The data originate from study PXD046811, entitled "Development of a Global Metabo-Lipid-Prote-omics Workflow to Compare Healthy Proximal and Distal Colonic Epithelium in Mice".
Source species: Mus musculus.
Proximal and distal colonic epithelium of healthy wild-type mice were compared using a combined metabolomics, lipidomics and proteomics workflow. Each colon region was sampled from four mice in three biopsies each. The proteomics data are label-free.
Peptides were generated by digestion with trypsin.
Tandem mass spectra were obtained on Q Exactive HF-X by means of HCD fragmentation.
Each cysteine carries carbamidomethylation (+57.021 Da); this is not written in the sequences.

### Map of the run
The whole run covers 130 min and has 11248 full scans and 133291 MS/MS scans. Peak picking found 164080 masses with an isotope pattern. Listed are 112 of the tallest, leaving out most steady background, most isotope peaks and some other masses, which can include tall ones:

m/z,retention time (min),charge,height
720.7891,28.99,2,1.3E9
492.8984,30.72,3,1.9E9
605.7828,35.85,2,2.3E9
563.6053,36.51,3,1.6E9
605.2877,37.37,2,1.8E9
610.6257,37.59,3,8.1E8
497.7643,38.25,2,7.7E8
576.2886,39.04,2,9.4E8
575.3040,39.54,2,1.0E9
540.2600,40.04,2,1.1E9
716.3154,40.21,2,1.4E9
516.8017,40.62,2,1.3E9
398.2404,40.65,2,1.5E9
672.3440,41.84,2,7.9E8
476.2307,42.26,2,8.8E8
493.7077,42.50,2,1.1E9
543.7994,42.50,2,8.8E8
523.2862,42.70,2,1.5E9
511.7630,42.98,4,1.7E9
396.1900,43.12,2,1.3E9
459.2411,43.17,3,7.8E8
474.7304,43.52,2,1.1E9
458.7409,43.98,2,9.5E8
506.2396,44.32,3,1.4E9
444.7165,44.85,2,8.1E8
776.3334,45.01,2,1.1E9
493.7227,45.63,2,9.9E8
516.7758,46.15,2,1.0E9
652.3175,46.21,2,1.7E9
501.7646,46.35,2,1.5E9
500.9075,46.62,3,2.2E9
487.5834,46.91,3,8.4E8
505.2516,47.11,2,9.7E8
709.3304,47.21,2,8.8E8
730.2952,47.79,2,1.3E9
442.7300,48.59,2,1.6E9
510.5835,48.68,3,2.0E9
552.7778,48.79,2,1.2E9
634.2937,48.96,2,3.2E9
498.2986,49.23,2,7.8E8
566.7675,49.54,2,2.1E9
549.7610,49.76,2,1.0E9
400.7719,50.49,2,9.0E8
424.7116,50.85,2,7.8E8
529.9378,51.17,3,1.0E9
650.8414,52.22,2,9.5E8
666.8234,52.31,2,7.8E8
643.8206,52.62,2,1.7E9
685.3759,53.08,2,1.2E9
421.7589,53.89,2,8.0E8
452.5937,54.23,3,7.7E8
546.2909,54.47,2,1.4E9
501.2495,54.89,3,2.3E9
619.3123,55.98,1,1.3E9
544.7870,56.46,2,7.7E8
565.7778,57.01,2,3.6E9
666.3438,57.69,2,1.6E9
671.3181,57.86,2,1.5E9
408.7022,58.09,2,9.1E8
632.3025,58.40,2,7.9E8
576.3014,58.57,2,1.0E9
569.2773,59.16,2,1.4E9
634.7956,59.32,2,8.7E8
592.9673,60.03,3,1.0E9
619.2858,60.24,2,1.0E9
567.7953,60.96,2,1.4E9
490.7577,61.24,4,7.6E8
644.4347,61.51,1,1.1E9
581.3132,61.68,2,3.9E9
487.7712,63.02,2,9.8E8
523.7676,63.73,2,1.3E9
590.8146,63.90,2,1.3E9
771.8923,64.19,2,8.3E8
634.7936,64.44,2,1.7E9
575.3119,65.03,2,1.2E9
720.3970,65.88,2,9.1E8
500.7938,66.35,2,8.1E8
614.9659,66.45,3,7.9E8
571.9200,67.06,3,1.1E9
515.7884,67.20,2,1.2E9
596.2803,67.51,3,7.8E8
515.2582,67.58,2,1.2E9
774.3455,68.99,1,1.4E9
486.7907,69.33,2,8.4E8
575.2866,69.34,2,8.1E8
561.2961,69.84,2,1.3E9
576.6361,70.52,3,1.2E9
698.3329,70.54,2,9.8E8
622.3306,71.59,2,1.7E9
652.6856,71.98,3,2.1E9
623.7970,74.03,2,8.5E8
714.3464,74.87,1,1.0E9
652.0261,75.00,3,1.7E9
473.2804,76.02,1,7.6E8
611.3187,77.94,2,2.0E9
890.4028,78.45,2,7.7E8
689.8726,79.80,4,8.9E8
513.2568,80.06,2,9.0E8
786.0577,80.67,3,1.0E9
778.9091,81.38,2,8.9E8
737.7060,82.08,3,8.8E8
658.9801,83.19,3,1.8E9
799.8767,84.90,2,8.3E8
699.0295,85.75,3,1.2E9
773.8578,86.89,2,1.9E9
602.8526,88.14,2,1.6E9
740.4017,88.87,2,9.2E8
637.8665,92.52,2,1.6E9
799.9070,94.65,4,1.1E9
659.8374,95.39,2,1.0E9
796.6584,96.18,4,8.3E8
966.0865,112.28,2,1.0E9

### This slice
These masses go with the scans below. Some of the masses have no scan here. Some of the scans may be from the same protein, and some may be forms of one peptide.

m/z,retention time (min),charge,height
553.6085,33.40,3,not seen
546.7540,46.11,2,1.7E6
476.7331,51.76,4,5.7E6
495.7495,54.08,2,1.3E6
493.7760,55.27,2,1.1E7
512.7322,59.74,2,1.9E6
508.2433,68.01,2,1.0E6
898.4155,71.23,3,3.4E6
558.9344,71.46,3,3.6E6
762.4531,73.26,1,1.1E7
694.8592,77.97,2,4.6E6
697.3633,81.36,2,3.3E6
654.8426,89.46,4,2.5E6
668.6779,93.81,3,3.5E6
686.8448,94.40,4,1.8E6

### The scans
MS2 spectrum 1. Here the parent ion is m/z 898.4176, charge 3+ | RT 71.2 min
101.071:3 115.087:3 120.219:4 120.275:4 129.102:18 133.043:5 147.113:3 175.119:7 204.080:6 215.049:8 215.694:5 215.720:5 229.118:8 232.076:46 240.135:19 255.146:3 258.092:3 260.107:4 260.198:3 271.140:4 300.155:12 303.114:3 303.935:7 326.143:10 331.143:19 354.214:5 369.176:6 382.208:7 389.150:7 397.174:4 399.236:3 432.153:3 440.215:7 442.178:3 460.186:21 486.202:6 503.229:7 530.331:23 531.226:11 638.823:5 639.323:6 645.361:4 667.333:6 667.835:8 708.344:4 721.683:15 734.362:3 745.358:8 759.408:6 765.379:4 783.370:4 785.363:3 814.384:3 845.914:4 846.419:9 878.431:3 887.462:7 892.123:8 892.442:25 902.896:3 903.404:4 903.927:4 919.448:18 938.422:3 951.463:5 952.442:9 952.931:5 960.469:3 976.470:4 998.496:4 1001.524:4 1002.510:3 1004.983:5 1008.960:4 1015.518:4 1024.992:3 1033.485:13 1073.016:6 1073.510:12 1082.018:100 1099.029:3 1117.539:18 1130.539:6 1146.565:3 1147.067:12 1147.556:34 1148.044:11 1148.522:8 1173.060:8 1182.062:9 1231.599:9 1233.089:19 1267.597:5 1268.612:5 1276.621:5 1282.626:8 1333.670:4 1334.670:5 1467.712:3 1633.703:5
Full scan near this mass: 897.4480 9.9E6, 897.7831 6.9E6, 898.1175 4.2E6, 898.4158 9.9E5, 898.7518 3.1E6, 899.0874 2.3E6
First choice: ACVEAPGGNPICSLHDQGAGGN[Deamidated]GNVLK (0.98)
Fragment ions:
101.07: imm Q
129.10: y1-H2O
133.04: imm C(cam)
147.11: y1
204.08: a2
229.12: internal-VE
232.08: b2
260.11: internal-CV
260.20: y2
271.14: internal-GNV
300.16: internal-VEA
331.14: b3
382.21: internal-GNPI
389.15: internal-CVE
442.18: b4-H2O
460.19: b4
503.23: a5
530.33: y5
531.23: b5
645.36: y6
734.36: y15++
759.41: y8
814.38: y16++
887.46: y10
919.45: y18++
976.47: y19++
998.50: y11-NH3
1004.98: y20++
1015.52: y11
1024.99: y21-NH3++
1033.49: y21++
1073.02: y22-H2O++
1073.51: y22-NH3++
1082.02: y22++
1117.54: y23++
1130.54: y12
1173.06: y24-H2O++
1182.06: y24++
1231.60: y25++
1267.60: y13
1467.71: y15

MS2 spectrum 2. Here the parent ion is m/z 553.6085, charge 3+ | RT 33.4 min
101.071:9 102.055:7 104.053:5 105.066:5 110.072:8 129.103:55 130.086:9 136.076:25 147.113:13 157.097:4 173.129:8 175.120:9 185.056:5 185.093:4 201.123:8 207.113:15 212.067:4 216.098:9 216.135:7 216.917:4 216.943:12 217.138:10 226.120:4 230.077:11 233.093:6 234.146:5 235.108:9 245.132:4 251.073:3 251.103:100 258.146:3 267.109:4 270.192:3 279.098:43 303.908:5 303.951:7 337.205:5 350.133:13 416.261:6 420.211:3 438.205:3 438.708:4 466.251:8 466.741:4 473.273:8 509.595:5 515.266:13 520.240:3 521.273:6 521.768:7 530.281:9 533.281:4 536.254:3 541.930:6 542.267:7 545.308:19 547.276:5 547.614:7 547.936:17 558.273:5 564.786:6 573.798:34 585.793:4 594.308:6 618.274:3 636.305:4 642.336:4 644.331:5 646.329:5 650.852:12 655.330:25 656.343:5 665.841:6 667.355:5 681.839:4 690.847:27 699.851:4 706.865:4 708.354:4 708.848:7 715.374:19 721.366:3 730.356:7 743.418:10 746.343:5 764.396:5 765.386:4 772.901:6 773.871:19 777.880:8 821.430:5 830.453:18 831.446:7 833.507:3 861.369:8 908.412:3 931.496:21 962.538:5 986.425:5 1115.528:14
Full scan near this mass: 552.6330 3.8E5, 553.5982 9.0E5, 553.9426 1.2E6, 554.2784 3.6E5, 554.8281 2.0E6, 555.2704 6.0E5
First choice: DNELRENDKEQLR (0.90)
Fragment ions:
101.07: imm Q
102.06: imm E
175.12: y1
212.07: b2-H2O
230.08: b2
270.19: y2-H2O
337.21: y5++
416.26: y3
515.27: y12+++
545.31: y4
547.61: parent-H2O+++
547.94: parent-NH3+++
585.79: y9-NH3++
594.31: y9++
642.34: y10-NH3++
650.85: y10++
706.87: y11-NH3++
715.37: y11++
986.43: b8
Probably mixed in: DYAYSQTSGGRPGATK (3+, m/z 553.60): y1 147.11, b2 279.10, b3 350.13, y5 473.27, y8 743.42, y9 830.45, y10 931.50

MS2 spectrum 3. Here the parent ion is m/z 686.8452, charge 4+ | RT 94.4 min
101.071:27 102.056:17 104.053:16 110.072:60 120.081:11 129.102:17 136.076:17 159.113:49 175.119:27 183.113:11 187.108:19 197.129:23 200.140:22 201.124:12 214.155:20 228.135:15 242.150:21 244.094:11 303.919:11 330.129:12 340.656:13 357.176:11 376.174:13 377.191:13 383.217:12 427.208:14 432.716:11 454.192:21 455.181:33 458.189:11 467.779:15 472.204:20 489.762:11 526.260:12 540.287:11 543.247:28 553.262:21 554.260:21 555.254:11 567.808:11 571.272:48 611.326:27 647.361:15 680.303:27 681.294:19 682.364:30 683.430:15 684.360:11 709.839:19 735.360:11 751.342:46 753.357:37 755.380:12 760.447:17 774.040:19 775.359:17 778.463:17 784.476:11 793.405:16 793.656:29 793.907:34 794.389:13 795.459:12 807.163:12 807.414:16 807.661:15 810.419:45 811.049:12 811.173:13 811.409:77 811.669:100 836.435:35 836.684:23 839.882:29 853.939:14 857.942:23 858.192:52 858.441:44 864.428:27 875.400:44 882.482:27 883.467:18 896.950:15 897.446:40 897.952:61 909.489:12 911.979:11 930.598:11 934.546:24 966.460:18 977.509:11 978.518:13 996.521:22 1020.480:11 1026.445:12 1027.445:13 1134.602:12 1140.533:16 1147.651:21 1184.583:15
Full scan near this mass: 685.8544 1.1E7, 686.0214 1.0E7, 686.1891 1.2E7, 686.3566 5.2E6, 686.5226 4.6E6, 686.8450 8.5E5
First choice: YRLSFTDHPTAEMEAISLAALHDR (0.99)
Fragment ions:
102.06: imm E
104.05: imm M
110.07: imm H
120.08: imm F
136.08: imm Y
175.12: y1
427.21: y3
540.29: y4
611.33: y5
682.36: y6
709.84: b12++
755.38: y14-NH3++
775.36: b13++
839.88: b14++
853.94: y16-H2O++
875.40: b15++
882.48: y8
966.46: b17-H2O++
1020.48: b8
Probably mixed in: RPIPGGLSVGMSVYIQGMAK (3+, m/z 687.71): b8 778.46, y7 810.42, y8 909.49, b10 934.55, y9 996.52, y11 1184.58

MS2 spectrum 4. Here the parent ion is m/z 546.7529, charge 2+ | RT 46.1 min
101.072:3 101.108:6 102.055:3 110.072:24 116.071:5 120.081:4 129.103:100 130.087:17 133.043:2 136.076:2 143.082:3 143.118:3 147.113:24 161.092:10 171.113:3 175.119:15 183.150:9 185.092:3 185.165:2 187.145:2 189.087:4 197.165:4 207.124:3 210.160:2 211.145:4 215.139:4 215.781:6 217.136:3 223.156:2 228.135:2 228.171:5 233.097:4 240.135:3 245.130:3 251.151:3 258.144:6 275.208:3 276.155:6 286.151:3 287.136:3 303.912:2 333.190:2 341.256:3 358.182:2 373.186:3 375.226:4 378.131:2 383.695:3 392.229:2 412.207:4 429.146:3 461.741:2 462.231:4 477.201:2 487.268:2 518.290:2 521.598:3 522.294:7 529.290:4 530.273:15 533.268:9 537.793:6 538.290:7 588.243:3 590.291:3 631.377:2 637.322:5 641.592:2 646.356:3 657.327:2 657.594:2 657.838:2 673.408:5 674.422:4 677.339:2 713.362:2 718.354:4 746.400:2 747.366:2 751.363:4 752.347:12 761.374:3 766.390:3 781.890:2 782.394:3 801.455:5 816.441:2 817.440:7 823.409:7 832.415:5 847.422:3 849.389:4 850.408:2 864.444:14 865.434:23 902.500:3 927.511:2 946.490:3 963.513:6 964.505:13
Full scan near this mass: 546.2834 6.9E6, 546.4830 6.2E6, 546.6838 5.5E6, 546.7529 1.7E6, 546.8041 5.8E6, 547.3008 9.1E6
First choice: EMADIAEASR (0.90)
Fragment ions:
102.06: a1
175.12: y1
233.10: a2
333.19: y3
429.15: b4-H2O
462.23: y4
533.27: y5
646.36: y6
761.37: y7
832.42: y8
Probably mixed in: KVINDFVEK (2+, m/z 546.31): y1 147.11, b2 228.17, y2 276.16, b3 341.26, y3 375.23, y4 522.29, y5 637.32, y6 751.36, y7 864.44, y8 963.51

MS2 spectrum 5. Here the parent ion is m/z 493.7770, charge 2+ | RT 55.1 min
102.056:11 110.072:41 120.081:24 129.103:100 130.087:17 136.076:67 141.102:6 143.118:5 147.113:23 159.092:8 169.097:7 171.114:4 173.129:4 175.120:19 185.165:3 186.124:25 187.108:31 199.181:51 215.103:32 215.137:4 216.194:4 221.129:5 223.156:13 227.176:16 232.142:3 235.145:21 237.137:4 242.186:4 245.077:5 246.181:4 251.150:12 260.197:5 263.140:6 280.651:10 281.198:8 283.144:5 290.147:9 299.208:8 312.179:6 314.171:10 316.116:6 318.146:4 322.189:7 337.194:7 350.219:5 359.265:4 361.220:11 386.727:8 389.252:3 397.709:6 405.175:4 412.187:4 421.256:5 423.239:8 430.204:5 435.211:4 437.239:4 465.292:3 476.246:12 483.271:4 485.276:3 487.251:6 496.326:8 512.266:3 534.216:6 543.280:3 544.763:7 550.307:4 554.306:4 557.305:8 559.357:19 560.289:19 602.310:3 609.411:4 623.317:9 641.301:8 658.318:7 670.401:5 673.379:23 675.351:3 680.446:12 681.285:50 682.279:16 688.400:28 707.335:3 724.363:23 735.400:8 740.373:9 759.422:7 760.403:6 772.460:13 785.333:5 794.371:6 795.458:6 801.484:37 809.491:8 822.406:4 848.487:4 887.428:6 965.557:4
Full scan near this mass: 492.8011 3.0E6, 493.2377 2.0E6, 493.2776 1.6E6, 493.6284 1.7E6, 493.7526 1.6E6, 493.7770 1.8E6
First choice: DVVLHTFR (0.99)
Fragment ions:
110.07: imm H
120.08: imm F
175.12: y1
187.11: a2
215.10: b2
280.65: y4++
314.17: b3
322.19: y2
337.19: y5++
350.22: internal-VLH
386.73: y6++
397.71: b7-H2O++
423.24: y3
560.29: y4
673.38: y5
772.46: y6
Probably mixed in: LKGSGNLEAIHVIK (3+, m/z 493.63): y1 147.11, b2 242.19, y2 260.20, b3 299.21, y3 359.27, y4 496.33, b6 557.31, y5 609.41, y6 680.45, y7 809.49

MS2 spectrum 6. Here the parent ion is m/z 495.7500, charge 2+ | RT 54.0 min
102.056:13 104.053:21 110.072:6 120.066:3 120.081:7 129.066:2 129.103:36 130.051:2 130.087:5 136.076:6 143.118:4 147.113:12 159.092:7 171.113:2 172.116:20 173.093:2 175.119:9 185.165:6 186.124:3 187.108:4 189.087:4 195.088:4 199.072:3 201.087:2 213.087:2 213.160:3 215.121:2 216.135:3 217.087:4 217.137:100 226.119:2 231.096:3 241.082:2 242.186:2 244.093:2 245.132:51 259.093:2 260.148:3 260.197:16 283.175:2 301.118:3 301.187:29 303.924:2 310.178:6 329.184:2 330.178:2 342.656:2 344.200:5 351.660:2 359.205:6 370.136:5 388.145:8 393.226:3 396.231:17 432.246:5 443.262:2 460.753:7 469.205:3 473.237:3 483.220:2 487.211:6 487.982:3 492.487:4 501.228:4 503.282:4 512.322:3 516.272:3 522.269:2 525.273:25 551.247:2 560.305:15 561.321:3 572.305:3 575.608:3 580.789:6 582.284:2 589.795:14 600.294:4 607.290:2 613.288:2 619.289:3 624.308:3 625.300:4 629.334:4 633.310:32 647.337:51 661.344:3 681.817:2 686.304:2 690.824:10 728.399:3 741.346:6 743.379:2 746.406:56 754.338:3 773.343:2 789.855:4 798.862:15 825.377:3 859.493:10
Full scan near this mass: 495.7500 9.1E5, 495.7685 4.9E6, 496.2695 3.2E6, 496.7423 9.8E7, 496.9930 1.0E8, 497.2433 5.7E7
First choice: none found
Several fragments fit a peptide of similar m/z: MLVSGAGDIK (2+, m/z 495.77): y1 147.11, b2 245.13, y2 260.20, b3 344.20, y4 432.25, y5 503.28, y6 560.31, y7 647.34, y8 746.41, y9 859.49

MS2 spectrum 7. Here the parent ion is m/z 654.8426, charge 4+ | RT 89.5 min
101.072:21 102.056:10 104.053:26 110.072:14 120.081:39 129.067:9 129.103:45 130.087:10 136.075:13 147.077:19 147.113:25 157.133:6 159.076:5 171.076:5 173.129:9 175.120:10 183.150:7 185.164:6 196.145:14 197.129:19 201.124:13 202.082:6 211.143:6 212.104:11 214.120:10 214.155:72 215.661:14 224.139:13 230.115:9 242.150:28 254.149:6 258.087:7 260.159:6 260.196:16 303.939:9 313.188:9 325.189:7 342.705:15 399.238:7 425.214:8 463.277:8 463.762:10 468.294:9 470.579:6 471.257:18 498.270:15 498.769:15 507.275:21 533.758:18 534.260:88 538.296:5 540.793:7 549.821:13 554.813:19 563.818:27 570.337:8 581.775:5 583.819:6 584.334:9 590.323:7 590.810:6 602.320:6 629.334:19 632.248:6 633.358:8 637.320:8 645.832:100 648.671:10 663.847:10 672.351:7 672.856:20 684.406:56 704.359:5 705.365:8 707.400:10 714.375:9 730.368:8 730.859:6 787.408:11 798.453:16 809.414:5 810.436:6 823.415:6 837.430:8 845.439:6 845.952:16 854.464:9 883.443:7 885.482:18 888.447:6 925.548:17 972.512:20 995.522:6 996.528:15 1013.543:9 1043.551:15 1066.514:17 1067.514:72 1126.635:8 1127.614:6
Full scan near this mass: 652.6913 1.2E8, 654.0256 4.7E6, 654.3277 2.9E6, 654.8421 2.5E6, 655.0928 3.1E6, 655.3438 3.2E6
First choice: KLAHSLFESIMSTQASSNPNNVLK (0.99)
Fragment ions:
101.07: imm Q
102.06: imm E
104.05: imm M
110.07: imm H
120.08: imm F
129.10: y1-H2O
130.09: y1-NH3
147.11: y1
260.16: b5-H2O++
260.20: y2
342.71: y6++
399.24: b7++
425.21: internal-PNNV
463.76: b8++
498.27: b9-H2O++
498.77: b9-H2O++ isotope
507.28: b9++
538.30: internal-PNNVL
554.81: b10-H2O++
563.82: b10++
629.33: b11++
663.85: b12-H2O++
672.86: b12++
684.41: y6
714.38: b13-H2O++
787.41: b14++
798.45: y7
885.48: y8
972.51: y9
1013.54: b9
1043.55: y10
1126.64: b10

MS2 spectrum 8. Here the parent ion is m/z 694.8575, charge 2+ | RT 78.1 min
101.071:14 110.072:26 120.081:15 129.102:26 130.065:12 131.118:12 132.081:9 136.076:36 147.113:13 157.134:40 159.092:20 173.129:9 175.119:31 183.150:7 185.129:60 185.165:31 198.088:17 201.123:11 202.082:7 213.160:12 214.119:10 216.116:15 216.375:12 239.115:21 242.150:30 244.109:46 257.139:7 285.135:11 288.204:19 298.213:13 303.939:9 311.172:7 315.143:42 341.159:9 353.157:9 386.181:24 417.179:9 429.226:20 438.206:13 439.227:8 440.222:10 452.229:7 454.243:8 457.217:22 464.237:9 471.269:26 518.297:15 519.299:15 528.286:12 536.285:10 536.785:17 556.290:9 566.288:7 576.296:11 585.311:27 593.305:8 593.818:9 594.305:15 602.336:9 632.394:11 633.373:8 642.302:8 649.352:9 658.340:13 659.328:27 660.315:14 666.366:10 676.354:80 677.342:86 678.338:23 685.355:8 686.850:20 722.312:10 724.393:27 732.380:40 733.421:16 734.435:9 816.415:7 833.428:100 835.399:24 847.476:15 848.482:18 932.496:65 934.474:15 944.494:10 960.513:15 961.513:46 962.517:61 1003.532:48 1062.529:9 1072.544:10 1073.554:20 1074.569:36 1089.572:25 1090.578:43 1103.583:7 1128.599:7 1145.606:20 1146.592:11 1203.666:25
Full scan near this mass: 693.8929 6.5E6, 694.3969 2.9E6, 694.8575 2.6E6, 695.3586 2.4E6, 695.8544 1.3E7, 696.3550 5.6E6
First choice: GWAAAVTFNPQAR (0.99)
Fragment ions:
101.07: imm Q
120.08: imm F
159.09: imm W
175.12: y1
214.12: internal-AAA
216.12: a2
242.15: internal-AAV
244.11: b2
315.14: b3
386.18: b4
429.23: a5
454.24: y4-NH3
457.22: b5
471.27: y4
556.29: b6
585.31: y5
732.38: y6
833.43: y7
932.50: y8
1003.53: y9
1074.57: y10
1145.61: y11

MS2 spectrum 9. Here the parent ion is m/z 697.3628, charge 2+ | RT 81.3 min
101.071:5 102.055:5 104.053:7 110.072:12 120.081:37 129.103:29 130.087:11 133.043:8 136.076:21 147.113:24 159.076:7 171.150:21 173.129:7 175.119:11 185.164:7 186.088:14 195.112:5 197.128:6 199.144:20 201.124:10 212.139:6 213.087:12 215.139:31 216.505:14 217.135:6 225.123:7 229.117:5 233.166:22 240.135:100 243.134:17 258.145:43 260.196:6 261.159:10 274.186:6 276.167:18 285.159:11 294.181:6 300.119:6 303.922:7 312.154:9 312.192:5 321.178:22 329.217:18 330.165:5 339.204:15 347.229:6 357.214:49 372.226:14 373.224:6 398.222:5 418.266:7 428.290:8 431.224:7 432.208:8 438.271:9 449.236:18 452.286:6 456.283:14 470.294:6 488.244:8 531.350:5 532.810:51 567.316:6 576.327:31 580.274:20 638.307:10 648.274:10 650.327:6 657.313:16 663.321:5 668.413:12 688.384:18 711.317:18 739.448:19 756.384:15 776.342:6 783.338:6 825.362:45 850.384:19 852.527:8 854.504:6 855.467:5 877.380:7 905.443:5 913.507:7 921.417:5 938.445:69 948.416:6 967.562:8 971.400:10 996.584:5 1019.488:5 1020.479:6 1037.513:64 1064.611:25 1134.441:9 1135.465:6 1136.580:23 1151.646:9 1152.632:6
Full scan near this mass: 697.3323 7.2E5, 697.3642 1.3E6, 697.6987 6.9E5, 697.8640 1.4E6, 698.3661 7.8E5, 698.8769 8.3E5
First choice: GTVVVLNMMQSSK (0.99)
Fragment ions:
101.07: imm Q
104.05: imm M
129.10: y1-H2O
130.09: y1-NH3
147.11: y1
159.08: b2
171.15: internal-VV-CO
173.13: internal-TV-CO
199.14: internal-VV
201.12: internal-TV
240.14: b3-H2O
258.15: b3
321.18: y3
329.22: a4
339.20: b4-H2O
357.21: b4
428.29: a5
431.22: y4-H2O
432.21: y4-NH3
438.27: b5-H2O
449.24: y4
456.28: b5
580.27: y5
711.32: y6
825.36: y7
921.42: y8-NH3
938.45: y8
1020.48: y9-NH3
1037.51: y9
1136.58: y10
Probably mixed in: ELSPDIAHLASLK (2+, m/z 697.39): b2 243.13, y2 260.20, b3 330.17, y3 347.23, y4 418.27, y5 531.35, y6 668.41, y7 739.45, y8 852.53, y9 967.56, y10 1064.61, y11 1151.65

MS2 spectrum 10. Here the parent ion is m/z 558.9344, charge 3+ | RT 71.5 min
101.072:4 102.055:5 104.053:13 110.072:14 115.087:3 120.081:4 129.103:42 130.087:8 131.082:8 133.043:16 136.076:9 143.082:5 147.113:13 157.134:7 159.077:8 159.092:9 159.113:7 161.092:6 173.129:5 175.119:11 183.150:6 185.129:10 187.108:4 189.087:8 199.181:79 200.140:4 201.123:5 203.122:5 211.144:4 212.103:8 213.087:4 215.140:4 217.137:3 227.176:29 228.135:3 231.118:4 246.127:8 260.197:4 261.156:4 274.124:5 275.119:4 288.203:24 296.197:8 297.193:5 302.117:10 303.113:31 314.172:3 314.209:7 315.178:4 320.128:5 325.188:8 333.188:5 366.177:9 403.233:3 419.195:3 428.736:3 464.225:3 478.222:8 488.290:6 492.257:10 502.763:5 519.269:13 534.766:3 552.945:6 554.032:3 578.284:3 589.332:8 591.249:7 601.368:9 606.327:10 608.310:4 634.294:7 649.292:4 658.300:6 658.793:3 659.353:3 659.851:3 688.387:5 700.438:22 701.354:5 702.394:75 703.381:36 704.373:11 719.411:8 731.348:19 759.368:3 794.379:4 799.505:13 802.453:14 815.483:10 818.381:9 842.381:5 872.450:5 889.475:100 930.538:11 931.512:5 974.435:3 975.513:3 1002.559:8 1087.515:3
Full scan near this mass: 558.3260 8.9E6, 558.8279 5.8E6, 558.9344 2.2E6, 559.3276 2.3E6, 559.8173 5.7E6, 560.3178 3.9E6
First choice: ASDWKLDQPDWTGR (0.90)
Fragment ions:
101.07: imm Q
131.08: a2
159.08: b2
159.09: imm W
175.12: y1
315.18: y3-H2O
333.19: y3
366.18: y6++
519.27: y4
608.31: y10++
634.29: y5
731.35: y6
842.38: y7-NH3
974.44: y8
1087.52: y9
Probably mixed in: TSMVVLNINK (2+, m/z 559.82): y1 147.11, b2 189.09, y2 261.16, b3 320.13, b4 419.20, y5 601.37, y6 700.44, y7 799.51, y8 930.54

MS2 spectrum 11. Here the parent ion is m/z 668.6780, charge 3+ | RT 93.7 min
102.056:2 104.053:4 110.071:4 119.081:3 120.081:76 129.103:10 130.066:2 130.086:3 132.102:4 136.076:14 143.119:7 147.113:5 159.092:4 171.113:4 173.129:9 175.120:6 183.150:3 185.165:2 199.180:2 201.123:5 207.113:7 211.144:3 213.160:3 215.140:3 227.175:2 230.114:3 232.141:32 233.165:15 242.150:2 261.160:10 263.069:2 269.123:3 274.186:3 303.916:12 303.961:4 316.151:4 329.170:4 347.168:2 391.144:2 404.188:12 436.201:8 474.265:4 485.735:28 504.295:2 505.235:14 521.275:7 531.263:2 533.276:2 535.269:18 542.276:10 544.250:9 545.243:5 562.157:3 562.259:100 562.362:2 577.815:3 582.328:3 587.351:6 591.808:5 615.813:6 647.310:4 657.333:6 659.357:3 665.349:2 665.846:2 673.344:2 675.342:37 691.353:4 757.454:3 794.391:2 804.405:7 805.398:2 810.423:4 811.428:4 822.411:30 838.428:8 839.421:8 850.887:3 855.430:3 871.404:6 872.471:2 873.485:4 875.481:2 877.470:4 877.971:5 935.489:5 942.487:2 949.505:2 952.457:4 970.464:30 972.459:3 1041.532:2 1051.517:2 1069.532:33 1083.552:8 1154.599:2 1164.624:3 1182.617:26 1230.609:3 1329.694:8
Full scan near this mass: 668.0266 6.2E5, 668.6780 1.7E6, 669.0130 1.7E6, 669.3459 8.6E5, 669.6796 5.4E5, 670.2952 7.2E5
First choice: VPGLHSTYDVLFLGTGDGR (0.99)
Fragment ions:
110.07: imm H
120.08: imm F
136.08: imm Y
143.12: internal-GL-CO
171.11: internal-GL
175.12: y1
185.17: internal-VL-CO
213.16: internal-VL
232.14: y2
233.17: internal-LF-CO
261.16: internal-LF
329.17: y7-H2O++
347.17: y3
404.19: y4
485.74: b9++
504.30: b5
505.24: y5
535.27: b10++
544.25: y6-H2O
562.26: y6
591.81: b11++
657.33: y7-H2O
665.35: b12++
665.85: b12++ isotope
675.34: y7
804.41: y8-H2O
822.41: y8
855.43: b8
935.49: y9
952.46: b9-H2O
970.46: b9
1041.53: a10
1051.52: b10-H2O
1069.53: b10
1182.62: b11
1329.69: b12
Probably mixed in: SLDM[Oxidation]DGIIAEVR (2+, m/z 667.84): b2 201.12, y2 274.19, b3 316.15, y4 474.27, y5 587.35, y7 757.45

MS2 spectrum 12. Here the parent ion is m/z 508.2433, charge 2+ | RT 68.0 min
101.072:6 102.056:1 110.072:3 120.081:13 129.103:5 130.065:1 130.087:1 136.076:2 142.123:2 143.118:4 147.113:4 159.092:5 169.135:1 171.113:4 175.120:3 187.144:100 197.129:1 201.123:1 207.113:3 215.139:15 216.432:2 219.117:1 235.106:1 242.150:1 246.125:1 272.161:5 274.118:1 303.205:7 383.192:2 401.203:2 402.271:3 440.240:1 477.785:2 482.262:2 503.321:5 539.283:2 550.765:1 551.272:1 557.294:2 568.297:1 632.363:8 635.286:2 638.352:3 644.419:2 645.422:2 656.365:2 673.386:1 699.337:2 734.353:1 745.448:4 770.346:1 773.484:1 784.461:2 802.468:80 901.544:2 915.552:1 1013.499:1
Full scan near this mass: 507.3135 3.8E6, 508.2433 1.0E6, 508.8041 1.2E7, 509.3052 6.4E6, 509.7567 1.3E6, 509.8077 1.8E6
First choice: TLGEPDNNR (0.90)
Fragment ions:
102.06: imm E
175.12: y1
187.14: a2
197.13: b2-H2O
215.14: b2
272.16: b3
383.19: b4-H2O
401.20: b4
Probably mixed in: TIGLETVGVK (2+, m/z 508.80): y1 147.11, y3 303.21, y4 402.27, y5 503.32, y6 632.36, y7 745.45, y8 802.47, y9 915.55

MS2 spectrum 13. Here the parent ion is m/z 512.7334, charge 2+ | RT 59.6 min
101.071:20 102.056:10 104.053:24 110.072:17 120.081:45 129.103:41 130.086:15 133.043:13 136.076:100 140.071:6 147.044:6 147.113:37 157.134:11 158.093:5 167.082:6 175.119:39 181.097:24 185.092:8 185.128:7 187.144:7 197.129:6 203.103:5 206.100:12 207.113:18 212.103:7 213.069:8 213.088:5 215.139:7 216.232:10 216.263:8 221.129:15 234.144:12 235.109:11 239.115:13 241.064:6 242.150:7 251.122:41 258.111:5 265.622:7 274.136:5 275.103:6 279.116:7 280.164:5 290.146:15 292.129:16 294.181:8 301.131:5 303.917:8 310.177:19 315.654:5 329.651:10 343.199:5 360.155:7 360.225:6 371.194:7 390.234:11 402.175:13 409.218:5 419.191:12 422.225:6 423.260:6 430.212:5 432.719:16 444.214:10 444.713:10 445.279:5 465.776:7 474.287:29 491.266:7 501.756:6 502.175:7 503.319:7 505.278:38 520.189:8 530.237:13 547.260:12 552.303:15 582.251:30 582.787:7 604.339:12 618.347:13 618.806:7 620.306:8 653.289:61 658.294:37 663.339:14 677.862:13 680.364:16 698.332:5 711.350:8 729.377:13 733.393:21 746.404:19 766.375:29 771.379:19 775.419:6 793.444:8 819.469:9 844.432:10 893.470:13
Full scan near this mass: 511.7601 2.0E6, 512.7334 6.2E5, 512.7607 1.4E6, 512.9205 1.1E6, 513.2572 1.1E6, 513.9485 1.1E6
First choice: CPFDPNFK (0.90)
Fragment ions:
120.08: imm F
129.10: y1-H2O
130.09: y1-NH3
133.04: a1
147.11: y1
294.18: y2
432.72: y7++
502.18: b4-H2O
505.28: y4
520.19: b4
620.31: y5
Probably mixed in: THYQQLLAYEDR (3+, m/z 512.92): y1 175.12, b2 239.12, y2 290.15, b3 402.18, y3 419.19, b4 530.24, y4 582.25, y5 653.29, b5 658.29, y6 766.38, b6 771.38

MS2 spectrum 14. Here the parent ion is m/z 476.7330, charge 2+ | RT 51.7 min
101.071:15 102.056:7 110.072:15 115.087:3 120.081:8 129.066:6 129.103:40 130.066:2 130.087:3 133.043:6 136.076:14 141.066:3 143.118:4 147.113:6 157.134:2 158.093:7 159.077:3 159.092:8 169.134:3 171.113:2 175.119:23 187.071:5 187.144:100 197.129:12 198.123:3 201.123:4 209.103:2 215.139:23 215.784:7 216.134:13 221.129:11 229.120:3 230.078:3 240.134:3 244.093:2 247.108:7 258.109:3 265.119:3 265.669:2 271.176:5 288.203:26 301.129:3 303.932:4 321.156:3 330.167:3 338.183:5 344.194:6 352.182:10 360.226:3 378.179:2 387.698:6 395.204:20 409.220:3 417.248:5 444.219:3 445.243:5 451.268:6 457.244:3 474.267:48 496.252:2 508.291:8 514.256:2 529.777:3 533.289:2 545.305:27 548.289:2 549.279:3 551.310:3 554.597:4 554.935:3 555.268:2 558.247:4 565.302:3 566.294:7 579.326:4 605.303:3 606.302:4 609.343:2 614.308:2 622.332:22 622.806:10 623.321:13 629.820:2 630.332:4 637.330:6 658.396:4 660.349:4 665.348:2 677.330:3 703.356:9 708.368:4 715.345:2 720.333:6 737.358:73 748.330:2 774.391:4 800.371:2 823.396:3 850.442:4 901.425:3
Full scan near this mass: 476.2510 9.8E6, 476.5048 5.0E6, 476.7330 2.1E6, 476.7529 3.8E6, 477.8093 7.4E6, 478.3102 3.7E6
First choice: TDNGGLGYR (0.65) or TNDGGLGYR (0.20)
Fragment ions, taking the likeliest candidate:
136.08: imm Y
158.09: y1-NH3
175.12: y1
321.16: y2-NH3
338.18: y2
378.18: y3-NH3
395.20: y3
508.29: y4
548.29: y5-NH3
558.25: b6
605.30: y6-NH3
622.33: y6
Probably mixed in: SKQTLEKENADLAGELR (4+, m/z 476.25): b2 216.13, y2 288.20, b3 344.19, y3 417.25, b4 445.24, y4 474.27, y5 545.31

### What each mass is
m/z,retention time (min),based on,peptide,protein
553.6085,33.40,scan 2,DNELRENDKEQLR,Pik3ca
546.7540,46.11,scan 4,EMADIAEASR,Cgnl1
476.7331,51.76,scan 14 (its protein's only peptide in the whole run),TDNGGLGYR (uncertain),"Lrp2, if the peptide is right (rests on one peptide)"
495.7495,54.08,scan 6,unassigned,-
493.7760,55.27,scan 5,DVVLHTFR,Hdhd3
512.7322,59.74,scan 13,CPFDPNFK,Sema4b
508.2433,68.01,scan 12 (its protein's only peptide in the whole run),TLGEPDNNR,Hcar2 (rests on one peptide)
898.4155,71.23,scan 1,ACVEAPGGNPICSLHDQGAGGN[Deamidated]GNVLK,Pfas
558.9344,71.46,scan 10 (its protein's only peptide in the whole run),ASDWKLDQPDWTGR,Necap1 (rests on one peptide)
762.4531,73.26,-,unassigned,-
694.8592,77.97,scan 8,GWAAAVTFNPQAR,Pfas
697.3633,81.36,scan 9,GTVVVLNMMQSSK,Unc45a
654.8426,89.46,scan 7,KLAHSLFESIMSTQASSNPNNVLK,Pfas
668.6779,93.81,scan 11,VPGLHSTYDVLFLGTGDGR,Sema4b
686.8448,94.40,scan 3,YRLSFTDHPTAEMEAISLAALHDR,Pfas

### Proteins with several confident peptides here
- Scans 1, 3, 7 and 8: 4 peptides of Phosphoribosylformylglycinamidine synthase (Pfas, Q5SUR0). These scans cover residues 125-148, 245-268, 501-527 and 1127-1139 of its 1337 residues.
- Scans 11 and 13: 2 peptides of Semaphorin-4B (Sema4b, Q62179). These scans cover residues 172-179 and 441-459 of its 823 residues.